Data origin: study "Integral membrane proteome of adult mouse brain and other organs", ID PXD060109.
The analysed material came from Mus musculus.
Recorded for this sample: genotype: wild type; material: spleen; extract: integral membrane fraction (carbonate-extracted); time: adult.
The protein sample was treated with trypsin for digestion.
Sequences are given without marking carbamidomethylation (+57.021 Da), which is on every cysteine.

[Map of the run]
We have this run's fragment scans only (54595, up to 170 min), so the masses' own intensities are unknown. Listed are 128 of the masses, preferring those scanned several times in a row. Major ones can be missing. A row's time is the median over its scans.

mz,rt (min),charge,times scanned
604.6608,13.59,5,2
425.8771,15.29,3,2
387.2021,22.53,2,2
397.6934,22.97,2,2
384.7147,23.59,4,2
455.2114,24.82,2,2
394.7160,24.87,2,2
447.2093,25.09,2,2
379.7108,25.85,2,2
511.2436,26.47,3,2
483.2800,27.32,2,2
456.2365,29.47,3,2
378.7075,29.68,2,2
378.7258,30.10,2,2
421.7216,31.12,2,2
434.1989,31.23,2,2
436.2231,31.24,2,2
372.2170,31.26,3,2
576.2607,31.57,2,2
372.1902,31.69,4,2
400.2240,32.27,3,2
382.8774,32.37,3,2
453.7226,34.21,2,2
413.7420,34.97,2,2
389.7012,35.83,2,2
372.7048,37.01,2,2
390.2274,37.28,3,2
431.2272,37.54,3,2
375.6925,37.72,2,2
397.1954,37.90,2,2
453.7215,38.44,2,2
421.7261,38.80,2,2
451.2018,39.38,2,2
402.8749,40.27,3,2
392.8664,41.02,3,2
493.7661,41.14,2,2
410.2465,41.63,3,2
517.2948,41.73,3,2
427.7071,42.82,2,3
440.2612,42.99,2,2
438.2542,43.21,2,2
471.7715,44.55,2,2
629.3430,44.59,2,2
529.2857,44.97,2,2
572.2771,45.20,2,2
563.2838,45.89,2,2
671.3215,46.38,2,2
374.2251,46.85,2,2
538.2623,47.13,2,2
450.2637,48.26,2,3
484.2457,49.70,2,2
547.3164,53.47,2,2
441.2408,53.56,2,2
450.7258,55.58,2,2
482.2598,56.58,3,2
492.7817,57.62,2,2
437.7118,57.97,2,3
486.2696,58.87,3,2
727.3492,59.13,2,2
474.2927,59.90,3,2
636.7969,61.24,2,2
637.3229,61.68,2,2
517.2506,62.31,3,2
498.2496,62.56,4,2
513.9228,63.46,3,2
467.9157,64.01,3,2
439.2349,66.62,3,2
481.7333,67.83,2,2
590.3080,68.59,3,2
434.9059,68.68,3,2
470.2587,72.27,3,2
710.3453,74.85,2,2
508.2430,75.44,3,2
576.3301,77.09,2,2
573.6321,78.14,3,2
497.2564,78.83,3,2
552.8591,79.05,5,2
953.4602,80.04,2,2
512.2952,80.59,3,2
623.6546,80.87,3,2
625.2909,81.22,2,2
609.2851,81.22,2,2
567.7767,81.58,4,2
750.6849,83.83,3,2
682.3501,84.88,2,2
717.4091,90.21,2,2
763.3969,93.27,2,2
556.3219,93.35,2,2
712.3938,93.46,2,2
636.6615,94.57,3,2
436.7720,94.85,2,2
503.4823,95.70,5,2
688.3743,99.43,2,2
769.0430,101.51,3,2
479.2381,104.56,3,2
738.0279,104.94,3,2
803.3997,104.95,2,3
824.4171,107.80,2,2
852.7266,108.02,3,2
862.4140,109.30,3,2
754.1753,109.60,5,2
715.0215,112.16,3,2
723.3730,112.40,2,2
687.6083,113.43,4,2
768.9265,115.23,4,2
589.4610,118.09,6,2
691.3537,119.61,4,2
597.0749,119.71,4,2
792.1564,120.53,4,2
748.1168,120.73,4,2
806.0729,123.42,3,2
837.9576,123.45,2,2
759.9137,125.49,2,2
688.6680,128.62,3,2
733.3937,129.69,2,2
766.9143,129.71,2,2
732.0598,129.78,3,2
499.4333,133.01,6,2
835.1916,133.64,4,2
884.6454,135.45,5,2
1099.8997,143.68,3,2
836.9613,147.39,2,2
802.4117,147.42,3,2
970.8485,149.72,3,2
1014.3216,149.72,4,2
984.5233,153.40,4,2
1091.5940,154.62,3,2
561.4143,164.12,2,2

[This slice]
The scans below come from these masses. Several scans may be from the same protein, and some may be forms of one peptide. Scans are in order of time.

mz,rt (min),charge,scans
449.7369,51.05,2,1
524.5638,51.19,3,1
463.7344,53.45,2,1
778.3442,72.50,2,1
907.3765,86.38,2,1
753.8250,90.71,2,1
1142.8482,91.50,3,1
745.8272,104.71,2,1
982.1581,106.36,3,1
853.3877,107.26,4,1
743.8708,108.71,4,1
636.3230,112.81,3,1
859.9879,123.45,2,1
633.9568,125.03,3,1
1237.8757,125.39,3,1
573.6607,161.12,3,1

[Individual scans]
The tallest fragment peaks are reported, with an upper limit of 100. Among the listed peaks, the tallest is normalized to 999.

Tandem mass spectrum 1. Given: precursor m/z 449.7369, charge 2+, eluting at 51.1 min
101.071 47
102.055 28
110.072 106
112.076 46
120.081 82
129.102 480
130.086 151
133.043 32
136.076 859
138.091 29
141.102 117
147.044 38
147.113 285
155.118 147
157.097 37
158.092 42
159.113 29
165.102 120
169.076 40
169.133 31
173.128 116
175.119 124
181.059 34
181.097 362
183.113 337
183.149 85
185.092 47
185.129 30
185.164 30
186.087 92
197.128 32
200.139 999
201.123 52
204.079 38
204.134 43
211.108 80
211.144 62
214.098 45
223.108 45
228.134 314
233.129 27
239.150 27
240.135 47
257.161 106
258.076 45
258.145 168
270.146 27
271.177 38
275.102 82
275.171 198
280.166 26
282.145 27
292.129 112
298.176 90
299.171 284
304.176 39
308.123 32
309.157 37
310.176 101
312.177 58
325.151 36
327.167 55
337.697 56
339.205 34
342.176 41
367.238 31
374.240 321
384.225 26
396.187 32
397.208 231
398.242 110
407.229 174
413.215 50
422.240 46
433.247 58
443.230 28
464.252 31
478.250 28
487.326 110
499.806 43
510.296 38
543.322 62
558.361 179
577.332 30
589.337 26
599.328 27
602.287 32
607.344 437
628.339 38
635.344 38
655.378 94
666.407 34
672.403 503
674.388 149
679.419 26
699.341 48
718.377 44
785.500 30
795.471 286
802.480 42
Possible sequences:
  YQPISYK: 95%
Annotated peaks:
136.076  imm Y
129.102  y_1-H2O
607.344  y_5
147.113  y_1
397.208  y_3
130.086  y_1-NH3
292.129  b_2
310.176  y_2
298.176  int(PIS)
275.102  b_2-NH3
101.071  imm Q
718.377  y_6-NH3
304.176  y_5^2+
510.296  y_4
339.205  int(QPI)
280.166  int(PIS-H2O)
589.337  y_5-H2O

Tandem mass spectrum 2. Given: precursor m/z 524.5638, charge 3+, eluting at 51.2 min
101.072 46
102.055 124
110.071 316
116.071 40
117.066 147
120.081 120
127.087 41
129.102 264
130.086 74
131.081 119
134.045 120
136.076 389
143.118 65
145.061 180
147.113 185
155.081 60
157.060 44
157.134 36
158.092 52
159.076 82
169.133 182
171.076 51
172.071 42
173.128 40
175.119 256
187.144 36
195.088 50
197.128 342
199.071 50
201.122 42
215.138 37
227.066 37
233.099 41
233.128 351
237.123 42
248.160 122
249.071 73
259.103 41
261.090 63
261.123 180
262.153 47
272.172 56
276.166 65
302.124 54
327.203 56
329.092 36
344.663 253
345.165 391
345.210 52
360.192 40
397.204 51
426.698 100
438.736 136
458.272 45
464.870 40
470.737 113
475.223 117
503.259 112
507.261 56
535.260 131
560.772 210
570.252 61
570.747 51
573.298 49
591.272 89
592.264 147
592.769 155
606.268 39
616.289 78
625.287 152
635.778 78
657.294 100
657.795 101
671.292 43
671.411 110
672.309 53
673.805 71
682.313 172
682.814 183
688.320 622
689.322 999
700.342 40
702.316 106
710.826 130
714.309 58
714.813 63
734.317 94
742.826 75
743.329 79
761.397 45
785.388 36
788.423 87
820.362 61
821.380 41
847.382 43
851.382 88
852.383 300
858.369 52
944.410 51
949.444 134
Possible sequences:
  SGNEDEFRDM[+15.9949]VTR: 90%
Annotated peaks:
175.119  y_1
560.772  y_9-CH4SO^2+
682.814  y_11-CH4SO^2+ 13C
145.061  b_2
682.313  y_11-CH4SO^2+
592.769  y_9^2+
117.066  a_2
438.736  y_7-CH4SO^2+
535.260  y_8^2+
710.826  y_12-CH4SO^2+
102.055  imm E
120.081  imm F
470.737  y_7^2+
503.259  y_8-CH4SO^2+
657.795  y_10^2+ 13C
657.294  y_10^2+
734.317  y_12-NH3^2+
743.329  y_12^2+ 13C
742.826  y_12^2+
276.166  y_2
714.813  y_11^2+ 13C
714.309  y_11^2+
158.092  y_1-NH3
397.204  y_6^2+
573.298  y_5-CH4SO
458.272  y_4-CH4SO
259.103  b_3

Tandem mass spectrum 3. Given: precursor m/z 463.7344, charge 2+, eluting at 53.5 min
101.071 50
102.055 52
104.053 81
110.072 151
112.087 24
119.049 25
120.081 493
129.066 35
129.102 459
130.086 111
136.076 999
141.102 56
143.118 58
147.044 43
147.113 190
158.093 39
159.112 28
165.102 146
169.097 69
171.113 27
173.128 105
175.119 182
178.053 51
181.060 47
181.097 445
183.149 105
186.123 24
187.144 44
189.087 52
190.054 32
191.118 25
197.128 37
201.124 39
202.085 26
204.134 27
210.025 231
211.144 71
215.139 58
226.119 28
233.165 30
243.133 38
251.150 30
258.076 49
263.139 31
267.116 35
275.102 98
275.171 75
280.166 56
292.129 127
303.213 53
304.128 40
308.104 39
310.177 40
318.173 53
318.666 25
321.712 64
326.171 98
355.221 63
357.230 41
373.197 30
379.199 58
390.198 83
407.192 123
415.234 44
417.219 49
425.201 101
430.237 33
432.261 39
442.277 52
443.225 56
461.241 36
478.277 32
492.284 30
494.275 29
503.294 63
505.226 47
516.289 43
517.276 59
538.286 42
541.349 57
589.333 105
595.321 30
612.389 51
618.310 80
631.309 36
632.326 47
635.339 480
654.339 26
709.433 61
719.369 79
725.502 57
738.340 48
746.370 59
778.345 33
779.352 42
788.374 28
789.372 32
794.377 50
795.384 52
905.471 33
Against scan 1, this peptide measures about 28.00 Da heavier. The peaks in common include scan 1's b_2, y_1 and y_2. Shifted by that mass, divided by the ion's charge: scan 1's y_3 to 425.201, y_4 to 538.286, y_5 to 635.339, y_5^2+ to 318.173.
Possible sequences:
  YQPIS[+27.9949]YK: 90%
Annotated peaks:
136.076  imm Y
635.339  y_5
129.102  y_1-H2O
147.113  y_1
292.129  b_2
407.192  y_3-H2O
130.086  y_1-NH3
425.201  y_3
326.171  int(PIS[+27.9949])
275.102  b_2-NH3
618.310  y_5-NH3
746.370  y_6-NH3
318.173  y_5^2+
101.071  imm Q
538.286  y_4
310.177  y_2
373.197  y_6-H2O^2+

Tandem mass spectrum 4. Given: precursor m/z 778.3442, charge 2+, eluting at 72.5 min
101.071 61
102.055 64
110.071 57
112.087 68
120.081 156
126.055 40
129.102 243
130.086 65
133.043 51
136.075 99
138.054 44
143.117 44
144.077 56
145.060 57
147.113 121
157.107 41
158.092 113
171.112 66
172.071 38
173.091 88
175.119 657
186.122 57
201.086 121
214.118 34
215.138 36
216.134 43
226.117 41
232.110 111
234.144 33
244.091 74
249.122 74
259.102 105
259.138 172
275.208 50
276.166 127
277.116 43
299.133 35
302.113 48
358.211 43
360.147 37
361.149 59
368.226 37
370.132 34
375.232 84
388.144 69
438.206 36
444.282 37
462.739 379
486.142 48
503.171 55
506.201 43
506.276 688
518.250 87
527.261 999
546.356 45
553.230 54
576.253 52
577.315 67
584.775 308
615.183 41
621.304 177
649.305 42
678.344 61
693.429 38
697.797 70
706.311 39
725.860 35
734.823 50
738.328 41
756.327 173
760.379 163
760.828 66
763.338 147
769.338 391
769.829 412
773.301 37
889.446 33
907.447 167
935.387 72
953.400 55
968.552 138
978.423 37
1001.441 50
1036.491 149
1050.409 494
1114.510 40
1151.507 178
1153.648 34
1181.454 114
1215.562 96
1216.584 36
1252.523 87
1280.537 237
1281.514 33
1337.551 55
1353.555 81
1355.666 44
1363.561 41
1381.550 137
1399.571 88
Compared with scan 2, this peptide measures about 16.00 Da lighter. The peaks in common include scan 2's b_2, b_3, y_1 and y_2. Shifted by that mass, divided by the ion's charge: that scan's y_7^2+ to 462.739, y_8^2+ to 527.261, y_9^2+ to 584.775, y_10^2+ to 649.305, y_11^2+ to 706.311.
Possible sequences:
  SGNEDEFRDMVTR: 99%
Annotated peaks:
527.261  y_8^2+
506.276  y_4
175.119  y_1
1050.409  b_9
769.829  parent-NH3^2+
769.338  parent-H2O^2+
462.739  y_7^2+
584.775  y_9^2+
1280.537  b_11
1151.507  y_9-NH3
621.304  y_5
259.138  y_2-NH3
907.447  y_7-NH3
760.379  y_6-NH3
120.081  imm F
1036.491  y_8-NH3
1381.550  b_12
276.166  y_2
1181.454  b_10
158.092  y_1-NH3
259.102  b_3
1252.523  a_11
518.250  y_8-H2O^2+
375.232  y_3
244.091  int(NE)
249.122  int(EF-CO)
935.387  b_8
697.797  y_11-NH3^2+
388.144  b_4
112.087  imm R-NH3
102.055  imm E
145.060  b_2
144.077  int(GN-CO)
503.171  b_5
576.253  y_9-NH3^2+
734.823  y_12^2+
486.142  b_5-NH3
277.116  int(EF)
358.211  y_3-NH3
649.305  y_10^2+
157.107  y_1-H2O
1363.561  b_12-H2O
615.183  b_6-NH3
706.311  y_11^2+
172.071  int(GN)
370.132  b_4-H2O

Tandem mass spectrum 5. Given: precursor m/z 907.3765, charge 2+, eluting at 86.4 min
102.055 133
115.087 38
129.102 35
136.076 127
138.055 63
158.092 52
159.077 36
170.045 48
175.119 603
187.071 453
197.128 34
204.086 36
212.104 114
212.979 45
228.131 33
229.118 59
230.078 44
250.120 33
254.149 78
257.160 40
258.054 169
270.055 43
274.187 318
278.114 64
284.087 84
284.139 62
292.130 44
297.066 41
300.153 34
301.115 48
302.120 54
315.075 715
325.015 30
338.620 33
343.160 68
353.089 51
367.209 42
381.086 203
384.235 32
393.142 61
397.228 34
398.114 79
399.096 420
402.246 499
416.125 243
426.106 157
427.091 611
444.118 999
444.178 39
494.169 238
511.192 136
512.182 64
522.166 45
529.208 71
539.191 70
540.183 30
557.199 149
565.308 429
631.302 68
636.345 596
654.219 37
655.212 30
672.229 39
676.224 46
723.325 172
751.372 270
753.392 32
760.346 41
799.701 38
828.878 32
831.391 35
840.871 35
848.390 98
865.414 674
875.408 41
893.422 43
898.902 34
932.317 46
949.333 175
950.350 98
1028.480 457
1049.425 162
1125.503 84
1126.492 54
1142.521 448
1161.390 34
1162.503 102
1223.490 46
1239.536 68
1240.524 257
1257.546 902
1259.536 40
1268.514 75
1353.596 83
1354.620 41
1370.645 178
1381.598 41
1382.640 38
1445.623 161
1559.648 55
Possible sequences:
  CN[-17.0265]GEIDNYNDAYQVR: 75%
Annotated peaks:
444.118  b_4
1257.546  y_10
315.075  b_3
865.414  y_7
427.091  b_4-NH3
175.119  y_1
636.345  y_5
402.246  y_3
1028.480  y_8
187.071  int(GE)
1142.521  y_9
565.308  y_4
274.187  y_2
751.372  y_6
1240.524  y_10-NH3
416.125  a_4
949.333  b_8
258.054  b_2
426.106  b_4-H2O
557.199  b_5
102.055  imm E
136.076  imm Y
848.390  y_7-NH3
1125.503  y_9-NH3
284.087  int(N[-17.0265]GE)
1353.596  y_11-NH3
529.208  a_5
539.191  b_5-H2O
343.160  int(IDN)
1239.536  y_10-H2O
278.114  int(NY)
393.142  int(DNY)
229.118  int(ID)
158.092  y_1-NH3
301.115  int(NDA)
932.317  b_8-NH3
230.078  int(DN)
292.130  int(YQ)
297.066  b_3-H2O
257.160  y_2-NH3
672.229  b_6
654.219  b_6-H2O
159.077  int(GE-CO)
300.153  int(GEI)
250.120  int(NY-CO)
384.235  y_3-H2O

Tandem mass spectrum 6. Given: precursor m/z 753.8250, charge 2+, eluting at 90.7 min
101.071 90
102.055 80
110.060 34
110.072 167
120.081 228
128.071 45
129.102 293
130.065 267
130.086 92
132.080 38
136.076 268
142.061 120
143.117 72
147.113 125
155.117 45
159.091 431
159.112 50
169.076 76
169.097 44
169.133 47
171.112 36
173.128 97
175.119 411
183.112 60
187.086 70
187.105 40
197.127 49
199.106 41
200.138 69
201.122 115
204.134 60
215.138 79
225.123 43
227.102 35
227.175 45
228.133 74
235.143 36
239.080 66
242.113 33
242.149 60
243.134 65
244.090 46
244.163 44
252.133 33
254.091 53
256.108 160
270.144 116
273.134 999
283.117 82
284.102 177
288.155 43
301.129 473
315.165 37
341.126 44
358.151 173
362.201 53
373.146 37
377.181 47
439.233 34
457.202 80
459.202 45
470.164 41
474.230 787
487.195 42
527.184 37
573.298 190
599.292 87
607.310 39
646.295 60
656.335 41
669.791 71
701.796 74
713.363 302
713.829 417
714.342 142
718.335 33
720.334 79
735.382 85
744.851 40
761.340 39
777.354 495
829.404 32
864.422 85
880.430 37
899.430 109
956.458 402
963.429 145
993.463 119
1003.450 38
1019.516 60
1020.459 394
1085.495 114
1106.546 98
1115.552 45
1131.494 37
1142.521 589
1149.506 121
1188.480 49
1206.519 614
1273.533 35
Possible sequences:
  NWGEGWGM[+15.9949]VPSDR: 99%
Annotated peaks:
273.134  a_2
474.230  y_4
1206.519  y_11
1142.521  y_11-CH4SO
777.354  y_7
301.129  b_2
159.091  imm W
175.119  y_1
956.458  y_9-CH4SO
1020.459  y_9
573.298  y_5
284.102  b_2-NH3
358.151  b_3
963.429  y_8
1149.506  y_10
1085.495  y_10-CH4SO
899.430  y_8-CH4SO
283.117  b_2-H2O
457.202  y_4-NH3
102.055  imm E
720.334  y_6
197.127  int(VP)
169.133  int(VP-CO)
377.181  y_3
341.126  b_3-NH3
487.195  b_4
470.164  b_4-NH3
656.335  y_6-CH4SO
1131.494  y_10-H2O
527.184  b_5-NH3

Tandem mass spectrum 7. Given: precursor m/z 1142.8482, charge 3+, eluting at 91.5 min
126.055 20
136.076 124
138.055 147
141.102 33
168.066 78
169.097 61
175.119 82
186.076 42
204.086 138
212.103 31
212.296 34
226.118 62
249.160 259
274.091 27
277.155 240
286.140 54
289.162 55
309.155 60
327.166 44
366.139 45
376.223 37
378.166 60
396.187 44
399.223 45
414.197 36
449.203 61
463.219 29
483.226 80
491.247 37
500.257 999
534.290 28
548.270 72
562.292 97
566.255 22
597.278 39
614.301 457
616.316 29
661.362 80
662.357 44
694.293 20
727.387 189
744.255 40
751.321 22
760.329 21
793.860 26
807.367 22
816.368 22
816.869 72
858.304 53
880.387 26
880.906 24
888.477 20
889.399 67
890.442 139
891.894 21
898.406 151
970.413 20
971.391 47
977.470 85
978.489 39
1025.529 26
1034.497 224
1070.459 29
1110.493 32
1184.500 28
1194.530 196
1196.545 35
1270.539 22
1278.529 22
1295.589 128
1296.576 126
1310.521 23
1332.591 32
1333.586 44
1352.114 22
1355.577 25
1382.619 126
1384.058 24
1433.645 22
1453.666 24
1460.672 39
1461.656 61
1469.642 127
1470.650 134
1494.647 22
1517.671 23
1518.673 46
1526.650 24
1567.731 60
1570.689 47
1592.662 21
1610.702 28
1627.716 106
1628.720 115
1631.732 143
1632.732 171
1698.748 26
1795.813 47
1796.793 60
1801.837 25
Possible sequences:
  IYVDAVINHMCGSGNPAGTSSTCGSYLNPNNR: 60%
  IYVDAVINHM[+15.9949]CGAGNPAGTSSTCGSYLNPNNR: 30%
More than one sequence is compatible with the scan.
Annotated peaks, assuming the first:
500.257  y_4
614.301  y_5
249.160  a_2
277.155  b_2
1034.497  y_9
1194.530  y_10
727.387  y_6
1632.732  b_15 13C
898.406  y_17^2+
1631.732  b_15
890.442  y_7
1470.650  y_13 13C
1295.589  y_11
1469.642  y_13
1382.619  y_12
136.076  imm Y
1628.720  y_15 13C
1627.716  y_15
562.292  b_5
977.470  y_8
175.119  y_1
483.226  y_4-NH3
661.362  b_6
889.399  y_17-H2O^2+
226.118  int(PAG)
169.097  int(PA)
449.203  int(YVDA)
378.166  int(YVD)
289.162  y_2
286.140  int(VDA)
1570.689  y_14
1795.813  y_17
399.223  int(DAVI)
327.166  int(PAGT)
1460.672  b_13
597.278  y_5-NH3
491.247  b_4
376.223  b_3
414.197  int(PAGTS)
141.102  int(PA-CO)
212.103  int(NP)
534.290  a_5
1610.702  y_15-NH3
1025.529  b_9
1698.748  y_16
1517.671  b_14
1278.529  y_11-NH3
807.367  b_15-H2O^2+
816.368  b_15^2+
891.894  b_17-NH3^2+
888.477  b_8

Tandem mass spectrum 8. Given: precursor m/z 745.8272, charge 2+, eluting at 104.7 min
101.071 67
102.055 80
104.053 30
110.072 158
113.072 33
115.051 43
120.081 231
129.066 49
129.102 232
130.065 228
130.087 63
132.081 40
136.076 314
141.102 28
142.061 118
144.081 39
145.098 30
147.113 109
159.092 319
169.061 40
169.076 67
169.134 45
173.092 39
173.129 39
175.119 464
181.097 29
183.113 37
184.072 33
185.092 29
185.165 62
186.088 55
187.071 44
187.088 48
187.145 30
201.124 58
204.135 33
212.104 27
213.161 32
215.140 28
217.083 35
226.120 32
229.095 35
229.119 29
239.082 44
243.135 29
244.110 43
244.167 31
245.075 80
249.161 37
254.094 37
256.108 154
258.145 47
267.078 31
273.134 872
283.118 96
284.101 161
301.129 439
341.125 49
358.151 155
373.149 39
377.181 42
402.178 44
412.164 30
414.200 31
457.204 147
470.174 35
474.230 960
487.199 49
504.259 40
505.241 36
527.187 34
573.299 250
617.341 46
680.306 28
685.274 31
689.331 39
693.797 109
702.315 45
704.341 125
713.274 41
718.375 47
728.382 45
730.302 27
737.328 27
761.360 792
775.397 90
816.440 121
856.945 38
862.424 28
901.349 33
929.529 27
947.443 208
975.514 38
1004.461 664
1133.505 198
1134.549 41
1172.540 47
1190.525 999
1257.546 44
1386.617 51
Compared with scan 6, this peptide measures about 16.00 Da lighter. Recurring here: that scan's b_2, b_3, y_1, y_3, y_4 and y_5. Moved by the same mass: scan 6's y_6 to 704.341, y_7 to 761.360, y_8 to 947.443, y_9 to 1004.461, y_10 to 1133.505.
Possible sequences:
  NWGEGWGMVPSDR: 99%
Annotated peaks:
1190.525  y_11
474.230  y_4
273.134  a_2
761.360  y_7
1004.461  y_9
175.119  y_1
301.129  b_2
159.092  imm W
573.299  y_5
947.443  y_8
1133.505  y_10
284.101  b_2-NH3
358.151  b_3
457.204  y_4-NH3
704.341  y_6
283.118  b_2-H2O
102.055  imm E
341.125  b_3-NH3
187.071  int(GE)
244.110  int(WG)
377.181  y_3
713.274  b_6-NH3
169.061  int(GE-H2O)
373.149  int(WGE)
527.187  b_5-NH3
104.053  imm M
185.092  int(PS)
730.302  b_6

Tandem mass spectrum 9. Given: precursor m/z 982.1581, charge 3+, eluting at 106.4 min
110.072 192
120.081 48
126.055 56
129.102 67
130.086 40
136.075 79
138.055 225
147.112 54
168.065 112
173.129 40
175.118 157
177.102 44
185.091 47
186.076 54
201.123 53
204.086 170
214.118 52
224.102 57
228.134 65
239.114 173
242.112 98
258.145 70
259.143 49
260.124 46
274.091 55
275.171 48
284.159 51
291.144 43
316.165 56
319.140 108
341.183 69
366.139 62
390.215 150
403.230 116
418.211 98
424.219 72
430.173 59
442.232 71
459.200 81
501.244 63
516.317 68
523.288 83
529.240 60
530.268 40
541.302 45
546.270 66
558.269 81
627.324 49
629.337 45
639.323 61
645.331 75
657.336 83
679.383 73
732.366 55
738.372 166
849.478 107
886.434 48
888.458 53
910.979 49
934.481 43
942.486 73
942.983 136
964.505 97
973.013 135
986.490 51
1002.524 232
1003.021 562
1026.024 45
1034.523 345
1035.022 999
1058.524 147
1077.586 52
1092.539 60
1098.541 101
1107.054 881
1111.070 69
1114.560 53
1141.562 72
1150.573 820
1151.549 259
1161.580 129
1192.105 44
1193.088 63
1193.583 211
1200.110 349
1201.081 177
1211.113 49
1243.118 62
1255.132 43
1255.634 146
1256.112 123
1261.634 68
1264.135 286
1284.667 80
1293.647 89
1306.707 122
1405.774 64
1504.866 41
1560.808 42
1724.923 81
Possible sequences:
  GFGGVQVSPPNENVVVHNPSRPWWER: 90%
Annotated peaks:
1107.054  y_18^2+
1150.573  y_19^2+
1200.110  y_20^2+
1264.135  y_21^2+
1151.549  b_12-H2O
110.072  imm H
175.118  y_1
390.215  a_5
1058.524  y_17^2+
1255.634  y_21-NH3^2+
319.140  b_4
1098.541  y_18-NH3^2+
418.211  b_5
645.331  b_7
1141.562  y_19-H2O^2+
442.232  int(ENVV)
546.270  b_6
529.240  b_6-NH3
732.366  b_8
888.458  y_14^2+
214.118  int(GGV)
284.159  int(VSP)
627.324  b_7-H2O
120.081  imm F
177.102  a_2
1255.132  y_21-H2O^2+
291.144  a_4

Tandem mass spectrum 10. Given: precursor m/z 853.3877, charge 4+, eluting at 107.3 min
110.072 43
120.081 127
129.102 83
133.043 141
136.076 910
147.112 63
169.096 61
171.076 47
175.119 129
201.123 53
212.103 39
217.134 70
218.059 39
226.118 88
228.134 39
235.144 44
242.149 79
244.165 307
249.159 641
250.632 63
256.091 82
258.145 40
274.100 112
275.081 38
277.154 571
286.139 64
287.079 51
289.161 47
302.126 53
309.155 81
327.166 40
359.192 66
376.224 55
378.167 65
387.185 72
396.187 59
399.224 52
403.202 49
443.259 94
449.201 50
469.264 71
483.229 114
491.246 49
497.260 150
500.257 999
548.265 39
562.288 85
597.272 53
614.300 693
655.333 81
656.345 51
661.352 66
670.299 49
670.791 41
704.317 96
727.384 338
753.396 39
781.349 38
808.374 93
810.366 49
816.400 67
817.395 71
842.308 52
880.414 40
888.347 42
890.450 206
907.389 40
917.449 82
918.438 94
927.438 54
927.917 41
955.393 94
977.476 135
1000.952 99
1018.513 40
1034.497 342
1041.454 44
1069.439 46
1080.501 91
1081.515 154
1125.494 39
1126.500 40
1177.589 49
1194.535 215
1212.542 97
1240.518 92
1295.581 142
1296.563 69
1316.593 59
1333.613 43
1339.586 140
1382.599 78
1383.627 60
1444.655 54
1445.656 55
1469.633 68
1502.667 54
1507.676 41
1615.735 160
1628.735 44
Possible sequences:
  IYVDAVINHMCGAGNPAGTSSTCGSYLNPNNR: 99%
Annotated peaks:
500.257  y_4
136.076  imm Y
614.300  y_5
249.159  a_2
277.154  b_2
1034.497  y_9
727.384  y_6
1194.535  y_10
890.450  y_7
1615.735  b_15
1295.581  y_11
133.043  imm C(cam)
977.476  y_8
175.119  y_1
483.229  y_4-NH3
808.374  b_15^2+
226.118  int(PAG)
562.288  b_5
1382.599  y_12
1469.633  y_13
661.352  b_6
378.167  int(YVD)
286.139  int(VDA)
250.632  y_4^2+
169.096  int(PA)
1316.593  b_11
1445.656  b_13 13C
376.224  b_3
1444.655  b_13
597.272  y_5-NH3
399.224  int(DAVI)
449.201  int(YVDA)
403.202  y_3
491.246  b_4
289.161  y_2
110.072  imm H
327.166  int(PAGT)
228.134  int(IN)
218.059  int(CG)
212.103  int(NP)

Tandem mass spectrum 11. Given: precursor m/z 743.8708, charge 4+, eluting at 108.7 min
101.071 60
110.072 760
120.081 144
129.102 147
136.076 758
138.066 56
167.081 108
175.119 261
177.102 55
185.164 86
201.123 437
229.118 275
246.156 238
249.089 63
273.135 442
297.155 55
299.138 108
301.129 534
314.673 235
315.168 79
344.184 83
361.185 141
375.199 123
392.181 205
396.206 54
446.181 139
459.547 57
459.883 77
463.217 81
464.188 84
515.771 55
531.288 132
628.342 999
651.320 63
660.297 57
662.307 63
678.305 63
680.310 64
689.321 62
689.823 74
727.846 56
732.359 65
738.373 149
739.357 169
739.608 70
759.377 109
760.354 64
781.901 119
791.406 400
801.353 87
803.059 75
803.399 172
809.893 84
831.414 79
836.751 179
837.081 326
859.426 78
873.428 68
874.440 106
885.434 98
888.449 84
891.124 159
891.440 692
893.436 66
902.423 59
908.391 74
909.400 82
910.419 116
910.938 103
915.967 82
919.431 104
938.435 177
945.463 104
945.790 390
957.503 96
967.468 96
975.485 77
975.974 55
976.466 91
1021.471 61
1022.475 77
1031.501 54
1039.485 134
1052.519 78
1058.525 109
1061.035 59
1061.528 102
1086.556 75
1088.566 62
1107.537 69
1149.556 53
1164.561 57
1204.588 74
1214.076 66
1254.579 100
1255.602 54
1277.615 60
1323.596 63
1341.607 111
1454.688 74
Possible sequences:
  GFGGVQVS[+27.9949]PPNENVVVHNPSRPWWER: 30%
  [+27.9949]-GFGGVQVSPPNENVVVHNPSRPWWER: 5%
The peaks do not settle the modification site.
Annotated peaks, assuming the first:
110.072  imm H
301.129  b_4-H2O
175.119  y_1
739.357  parent-H2O^4+
738.373  y_18^3+
120.081  imm F
781.901  y_12^2+
1058.525  y_17^2+
885.434  y_22^3+
888.449  y_14^2+
1022.475  b_20^2+
739.608  parent-NH3^4+
873.428  b_17^2+
1214.076  y_20^2+
732.359  y_11^2+
760.354  b_8
101.071  imm Q
1164.561  y_19^2+
177.102  a_2

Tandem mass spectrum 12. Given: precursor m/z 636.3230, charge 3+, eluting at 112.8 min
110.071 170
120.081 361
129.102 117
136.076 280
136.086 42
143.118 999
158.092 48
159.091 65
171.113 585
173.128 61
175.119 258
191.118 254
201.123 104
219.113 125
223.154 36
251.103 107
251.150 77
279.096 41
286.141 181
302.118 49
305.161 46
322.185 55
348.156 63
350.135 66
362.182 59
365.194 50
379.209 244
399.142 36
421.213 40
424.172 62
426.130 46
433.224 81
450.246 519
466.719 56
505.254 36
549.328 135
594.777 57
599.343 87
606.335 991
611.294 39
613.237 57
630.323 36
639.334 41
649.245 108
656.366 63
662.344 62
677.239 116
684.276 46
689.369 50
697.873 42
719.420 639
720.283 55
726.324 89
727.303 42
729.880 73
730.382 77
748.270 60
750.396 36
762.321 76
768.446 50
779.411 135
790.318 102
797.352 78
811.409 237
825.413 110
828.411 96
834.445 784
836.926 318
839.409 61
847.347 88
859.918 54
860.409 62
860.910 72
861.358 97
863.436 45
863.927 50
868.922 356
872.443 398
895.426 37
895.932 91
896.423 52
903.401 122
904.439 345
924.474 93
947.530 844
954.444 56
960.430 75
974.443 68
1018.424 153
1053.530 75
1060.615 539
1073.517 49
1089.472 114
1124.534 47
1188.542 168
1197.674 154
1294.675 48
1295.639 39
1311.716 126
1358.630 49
Possible sequences:
  VADYM[+15.9949]NHLIDIGVAGFR: 99%
Annotated peaks:
143.118  a_2
606.335  y_6
947.530  y_9
834.445  y_8
719.420  y_7
171.113  b_2
1060.615  y_10
450.246  y_4
872.443  y_16-CH4SO^2+
120.081  imm F
868.922  y_15^2+
904.439  y_16^2+
836.926  y_15-CH4SO^2+
136.076  imm Y
175.119  y_1
379.209  y_3
811.409  y_14^2+
286.141  b_3
110.071  imm H
1188.542  b_10
1197.674  y_11
779.411  y_14-CH4SO^2+
1311.716  y_12
251.103  int(DY-CO)
895.932  y_16-NH3^2+
847.347  b_7
599.343  y_11^2+
433.224  y_4-NH3
730.382  y_13^2+ 13C
251.150  int(HL)
960.430  b_8
729.880  y_13^2+
860.910  y_15-NH3^2+ 13C
350.135  int(ADY)
656.366  y_12^2+
860.409  y_15-NH3^2+
424.172  b_7^2+
362.182  y_3-NH3
594.777  b_10^2+
322.185  y_2
859.918  y_15-H2O^2+
896.423  b_8-CH4SO
365.194  int(NHL)
1358.630  b_12
1073.517  b_9
158.092  y_1-NH3
1294.675  y_12-NH3
1124.534  b_10-CH4SO
305.161  y_2-NH3
426.130  int(DYM[+15.9949])
279.096  int(DY)
895.426  y_16-H2O^2+
399.142  int(M[+15.9949]NH)
223.154  int(HL-CO)
630.323  parent-H2O^3+

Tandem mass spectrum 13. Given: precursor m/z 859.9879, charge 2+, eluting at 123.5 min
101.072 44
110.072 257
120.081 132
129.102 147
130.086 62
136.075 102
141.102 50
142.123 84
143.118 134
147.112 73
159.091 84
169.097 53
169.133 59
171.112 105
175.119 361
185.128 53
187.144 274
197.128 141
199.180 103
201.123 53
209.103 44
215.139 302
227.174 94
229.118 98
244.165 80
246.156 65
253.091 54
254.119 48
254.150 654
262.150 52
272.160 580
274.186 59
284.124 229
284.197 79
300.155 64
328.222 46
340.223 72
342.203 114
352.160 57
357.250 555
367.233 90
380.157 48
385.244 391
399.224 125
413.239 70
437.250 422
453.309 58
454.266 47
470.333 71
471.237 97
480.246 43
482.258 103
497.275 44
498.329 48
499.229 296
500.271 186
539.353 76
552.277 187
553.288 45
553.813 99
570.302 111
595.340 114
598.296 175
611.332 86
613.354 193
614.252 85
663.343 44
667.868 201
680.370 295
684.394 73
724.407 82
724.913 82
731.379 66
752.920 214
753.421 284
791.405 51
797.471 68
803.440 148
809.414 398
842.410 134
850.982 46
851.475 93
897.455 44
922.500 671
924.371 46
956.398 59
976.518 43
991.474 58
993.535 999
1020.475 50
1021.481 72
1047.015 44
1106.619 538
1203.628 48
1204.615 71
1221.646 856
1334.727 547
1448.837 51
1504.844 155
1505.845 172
Possible sequences:
  LTGLLDLALEKDYVR: 99%
Annotated peaks:
993.535  y_8
1221.646  y_10
922.500  y_7
254.150  b_3-H2O
272.160  b_3
357.250  a_4
1334.727  y_11
1106.619  y_9
437.250  y_3
809.414  y_6
385.244  b_4
175.119  y_1
215.139  b_2
680.370  y_5
753.421  y_13^2+ 13C
187.144  a_2
752.920  y_13^2+
667.868  y_11^2+
613.354  b_6
552.277  y_4
1505.845  y_13 13C
1504.844  y_13
803.440  y_14^2+
197.128  b_2-H2O
143.118  int(GL-CO)
399.224  int(GLLD)
342.203  int(LLD)
595.340  b_6-H2O
171.112  int(GL)
199.180  int(LL-CO)
136.075  imm Y
553.813  y_9^2+
229.118  int(LD)
227.174  int(LL)
851.475  parent-NH3^2+
367.233  b_4-H2O
611.332  y_10^2+
724.913  y_12^2+ 13C
724.407  y_12^2+
244.165  a_3
284.197  int(GLL)
1204.615  y_10-NH3
470.333  a_5
413.239  int(LDLA)
797.471  b_8
300.155  int(DLA)
274.186  y_2
185.128  int(LA)
201.123  int(LD-CO)
791.405  y_6-H2O
498.329  b_5
1203.628  y_10-H2O
850.982  parent-H2O^2+
497.275  y_8^2+
663.343  y_5-NH3

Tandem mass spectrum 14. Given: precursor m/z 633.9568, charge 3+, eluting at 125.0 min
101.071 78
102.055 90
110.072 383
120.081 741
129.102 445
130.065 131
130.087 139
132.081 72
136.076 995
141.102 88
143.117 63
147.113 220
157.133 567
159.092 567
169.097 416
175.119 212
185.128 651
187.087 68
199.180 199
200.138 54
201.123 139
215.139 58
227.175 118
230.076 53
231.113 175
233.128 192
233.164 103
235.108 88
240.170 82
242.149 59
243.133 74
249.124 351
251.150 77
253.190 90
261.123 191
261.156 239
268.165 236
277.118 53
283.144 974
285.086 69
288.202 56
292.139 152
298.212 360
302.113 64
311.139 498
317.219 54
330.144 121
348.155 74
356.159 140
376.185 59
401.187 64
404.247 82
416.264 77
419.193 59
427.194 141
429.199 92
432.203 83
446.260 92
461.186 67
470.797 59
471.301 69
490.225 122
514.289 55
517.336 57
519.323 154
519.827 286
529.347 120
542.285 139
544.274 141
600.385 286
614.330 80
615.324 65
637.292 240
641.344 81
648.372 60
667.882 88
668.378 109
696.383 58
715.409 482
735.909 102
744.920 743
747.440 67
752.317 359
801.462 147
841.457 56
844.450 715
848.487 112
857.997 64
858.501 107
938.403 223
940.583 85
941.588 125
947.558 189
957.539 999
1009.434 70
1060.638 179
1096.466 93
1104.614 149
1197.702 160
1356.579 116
Possible sequences:
  EFPAVPYSAWDFNDNK: 99%
Annotated peaks:
136.076  imm Y
120.081  imm F
159.092  imm W
129.102  y_1-H2O
752.317  y_6
249.124  a_2
637.292  y_5
261.156  y_2
268.165  int(PAV)
938.403  y_7
147.113  y_1
427.194  b_4-H2O
544.274  b_5
356.159  b_3-H2O
130.087  y_1-NH3
490.225  y_4
330.144  int(PYS-H2O)
1356.579  y_11
1096.466  y_9
102.055  a_1
348.155  int(PYS)
1009.434  y_8
461.186  y_7-NH3^2+
376.185  y_3
419.193  int(PYSA)
277.118  b_2
Probable co-eluting peptide: YFLEDALQLR (2+, m/z 634.34): y_1 175.119, y_2 288.202, b_2 311.139, y_3 416.264, y_4 529.347, y_5 600.385, y_6 715.409, y_7 844.450, y_8 957.539

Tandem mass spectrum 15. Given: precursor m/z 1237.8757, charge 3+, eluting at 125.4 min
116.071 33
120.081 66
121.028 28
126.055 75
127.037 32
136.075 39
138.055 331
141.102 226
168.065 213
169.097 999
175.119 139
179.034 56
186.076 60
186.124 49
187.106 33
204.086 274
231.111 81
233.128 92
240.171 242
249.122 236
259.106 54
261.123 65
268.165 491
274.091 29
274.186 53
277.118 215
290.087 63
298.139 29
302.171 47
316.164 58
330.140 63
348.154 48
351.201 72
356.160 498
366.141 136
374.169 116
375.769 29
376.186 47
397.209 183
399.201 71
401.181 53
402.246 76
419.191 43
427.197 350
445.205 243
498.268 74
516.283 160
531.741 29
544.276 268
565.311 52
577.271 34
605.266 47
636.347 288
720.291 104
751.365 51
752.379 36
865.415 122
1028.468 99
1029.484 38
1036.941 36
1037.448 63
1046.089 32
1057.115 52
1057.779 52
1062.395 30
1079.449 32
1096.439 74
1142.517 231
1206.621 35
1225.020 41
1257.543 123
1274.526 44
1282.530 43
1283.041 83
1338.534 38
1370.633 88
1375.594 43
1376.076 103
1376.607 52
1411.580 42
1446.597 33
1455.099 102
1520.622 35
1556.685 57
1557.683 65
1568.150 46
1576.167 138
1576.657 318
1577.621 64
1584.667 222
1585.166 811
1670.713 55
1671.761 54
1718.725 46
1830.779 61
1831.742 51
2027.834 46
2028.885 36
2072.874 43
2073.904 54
Compared with scan 14, this peptide measures about 1811.76 Da heavier. Recurring here: that scan's b_2 and b_5. Moved by the same mass: scan 14's y_2 to 2072.874 (y_17 here).
Possible sequences:
  EFPAVPYSAWDFNDNKCNGEIDNYNDAYQVR: 99%
Annotated peaks:
1585.166  y_26^2+ 13C
356.160  b_3-H2O
268.165  int(PAV)
427.197  b_4-H2O
1576.657  y_26-NH3^2+ 13C
636.347  y_5
544.276  b_5
445.205  b_4
249.122  a_2
1142.517  y_9
1584.667  y_26^2+
277.118  b_2
516.283  a_5
175.119  y_1
1576.167  y_26-NH3^2+
1257.543  y_10
865.415  y_7
374.169  b_3
720.291  int(PYSAWD)
1028.468  y_8
1370.633  y_11
1283.041  y_21^2+ 13C
402.246  y_3
120.081  imm F
1557.683  y_13 13C
1037.448  y_17^2+ 13C
1830.779  y_15
316.164  int(FPA)
1556.685  y_13
1670.713  y_14
259.106  b_2-H2O
274.186  y_2
565.311  y_4
751.365  y_6
348.154  int(PYS)
376.186  y_6^2+
605.266  int(PYSAW)
1282.530  y_21^2+
2072.874  y_17
419.191  int(PYSA)
1375.594  y_22^2+
1225.020  y_20^2+
136.075  imm Y
1036.941  y_17^2+

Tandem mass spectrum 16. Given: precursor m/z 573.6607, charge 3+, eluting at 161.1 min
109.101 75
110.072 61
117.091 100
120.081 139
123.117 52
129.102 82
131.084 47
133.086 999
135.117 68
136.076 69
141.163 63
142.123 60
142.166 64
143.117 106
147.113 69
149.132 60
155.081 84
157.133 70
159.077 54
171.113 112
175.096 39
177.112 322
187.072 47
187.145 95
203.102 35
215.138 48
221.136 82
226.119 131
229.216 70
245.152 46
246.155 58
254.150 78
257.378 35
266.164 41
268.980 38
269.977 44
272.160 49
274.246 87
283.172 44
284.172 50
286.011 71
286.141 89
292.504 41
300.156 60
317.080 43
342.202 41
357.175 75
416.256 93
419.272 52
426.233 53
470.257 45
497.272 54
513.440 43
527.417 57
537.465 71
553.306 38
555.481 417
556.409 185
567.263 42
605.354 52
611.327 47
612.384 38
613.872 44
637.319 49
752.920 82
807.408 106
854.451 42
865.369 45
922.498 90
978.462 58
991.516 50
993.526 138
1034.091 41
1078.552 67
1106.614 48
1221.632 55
Same neutral mass as scan 13, at another charge, but 38 min later. The peaks in common include scan 13's b_3, y_7, y_8, y_8^2+, y_9, y_10, y_10^2+ and y_13^2+.
Possible sequences:
  LTGLLDLALEKDYVR: 90%
Annotated peaks:
993.526  y_8
187.145  a_2
922.498  y_7
752.920  y_13^2+
254.150  b_3-H2O
136.076  imm Y
1221.632  y_10
497.272  y_8^2+
272.160  b_3
215.138  b_2
1106.614  y_9
611.327  y_10^2+

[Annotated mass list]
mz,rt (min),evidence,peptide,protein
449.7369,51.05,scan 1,YQPISYK,Amy2a5 (or a close relative)
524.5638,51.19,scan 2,SGNEDEFRDM[+15.9949]VTR,Amy2a5
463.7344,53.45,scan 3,YQPIS[+27.9949]YK,Amy2a5 (or a close relative)
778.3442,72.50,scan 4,SGNEDEFRDMVTR,Amy2a5
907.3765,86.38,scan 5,CN[-17.0265]GEIDNYNDAYQVR (uncertain),"Amy2a5, if the peptide is right"
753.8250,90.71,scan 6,NWGEGWGM[+15.9949]VPSDR,a variant or close relative of Amy2a5
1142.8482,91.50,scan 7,IYVDAVINHMCGSGNPAGTSSTCGSYLNPNNR (uncertain),-
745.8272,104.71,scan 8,NWGEGWGMVPSDR,a variant or close relative of Amy2a5
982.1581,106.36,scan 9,GFGGVQVSPPNENVVVHNPSRPWWER,Amy2a5
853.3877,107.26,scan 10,IYVDAVINHMCGAGNPAGTSSTCGSYLNPNNR,Amy2a5
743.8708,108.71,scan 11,GFGGVQVS[+27.9949]PPNENVVVHNPSRPWWER (only a guess),"Amy2a5, if the peptide is right"
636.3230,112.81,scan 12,VADYM[+15.9949]NHLIDIGVAGFR,Amy2a5 (or a close relative)
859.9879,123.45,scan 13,LTGLLDLALEKDYVR,Amy2a5
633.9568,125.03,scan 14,EFPAVPYSAWDFNDNK,Amy2a5
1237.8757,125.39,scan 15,EFPAVPYSAWDFNDNKCNGEIDNYNDAYQVR,Amy2a5
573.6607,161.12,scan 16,LTGLLDLALEKDYVR,Amy2a5

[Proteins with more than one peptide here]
- Scans 1, 2, 3, 4, 6, 8, 9, 10, 12, 13, 14, 15 and 16: 9 peptides of Pancreatic alpha-amylase 2a5 (Amy2a5, P00688) or of its close relatives. Scans 5 and 11 may belong here too.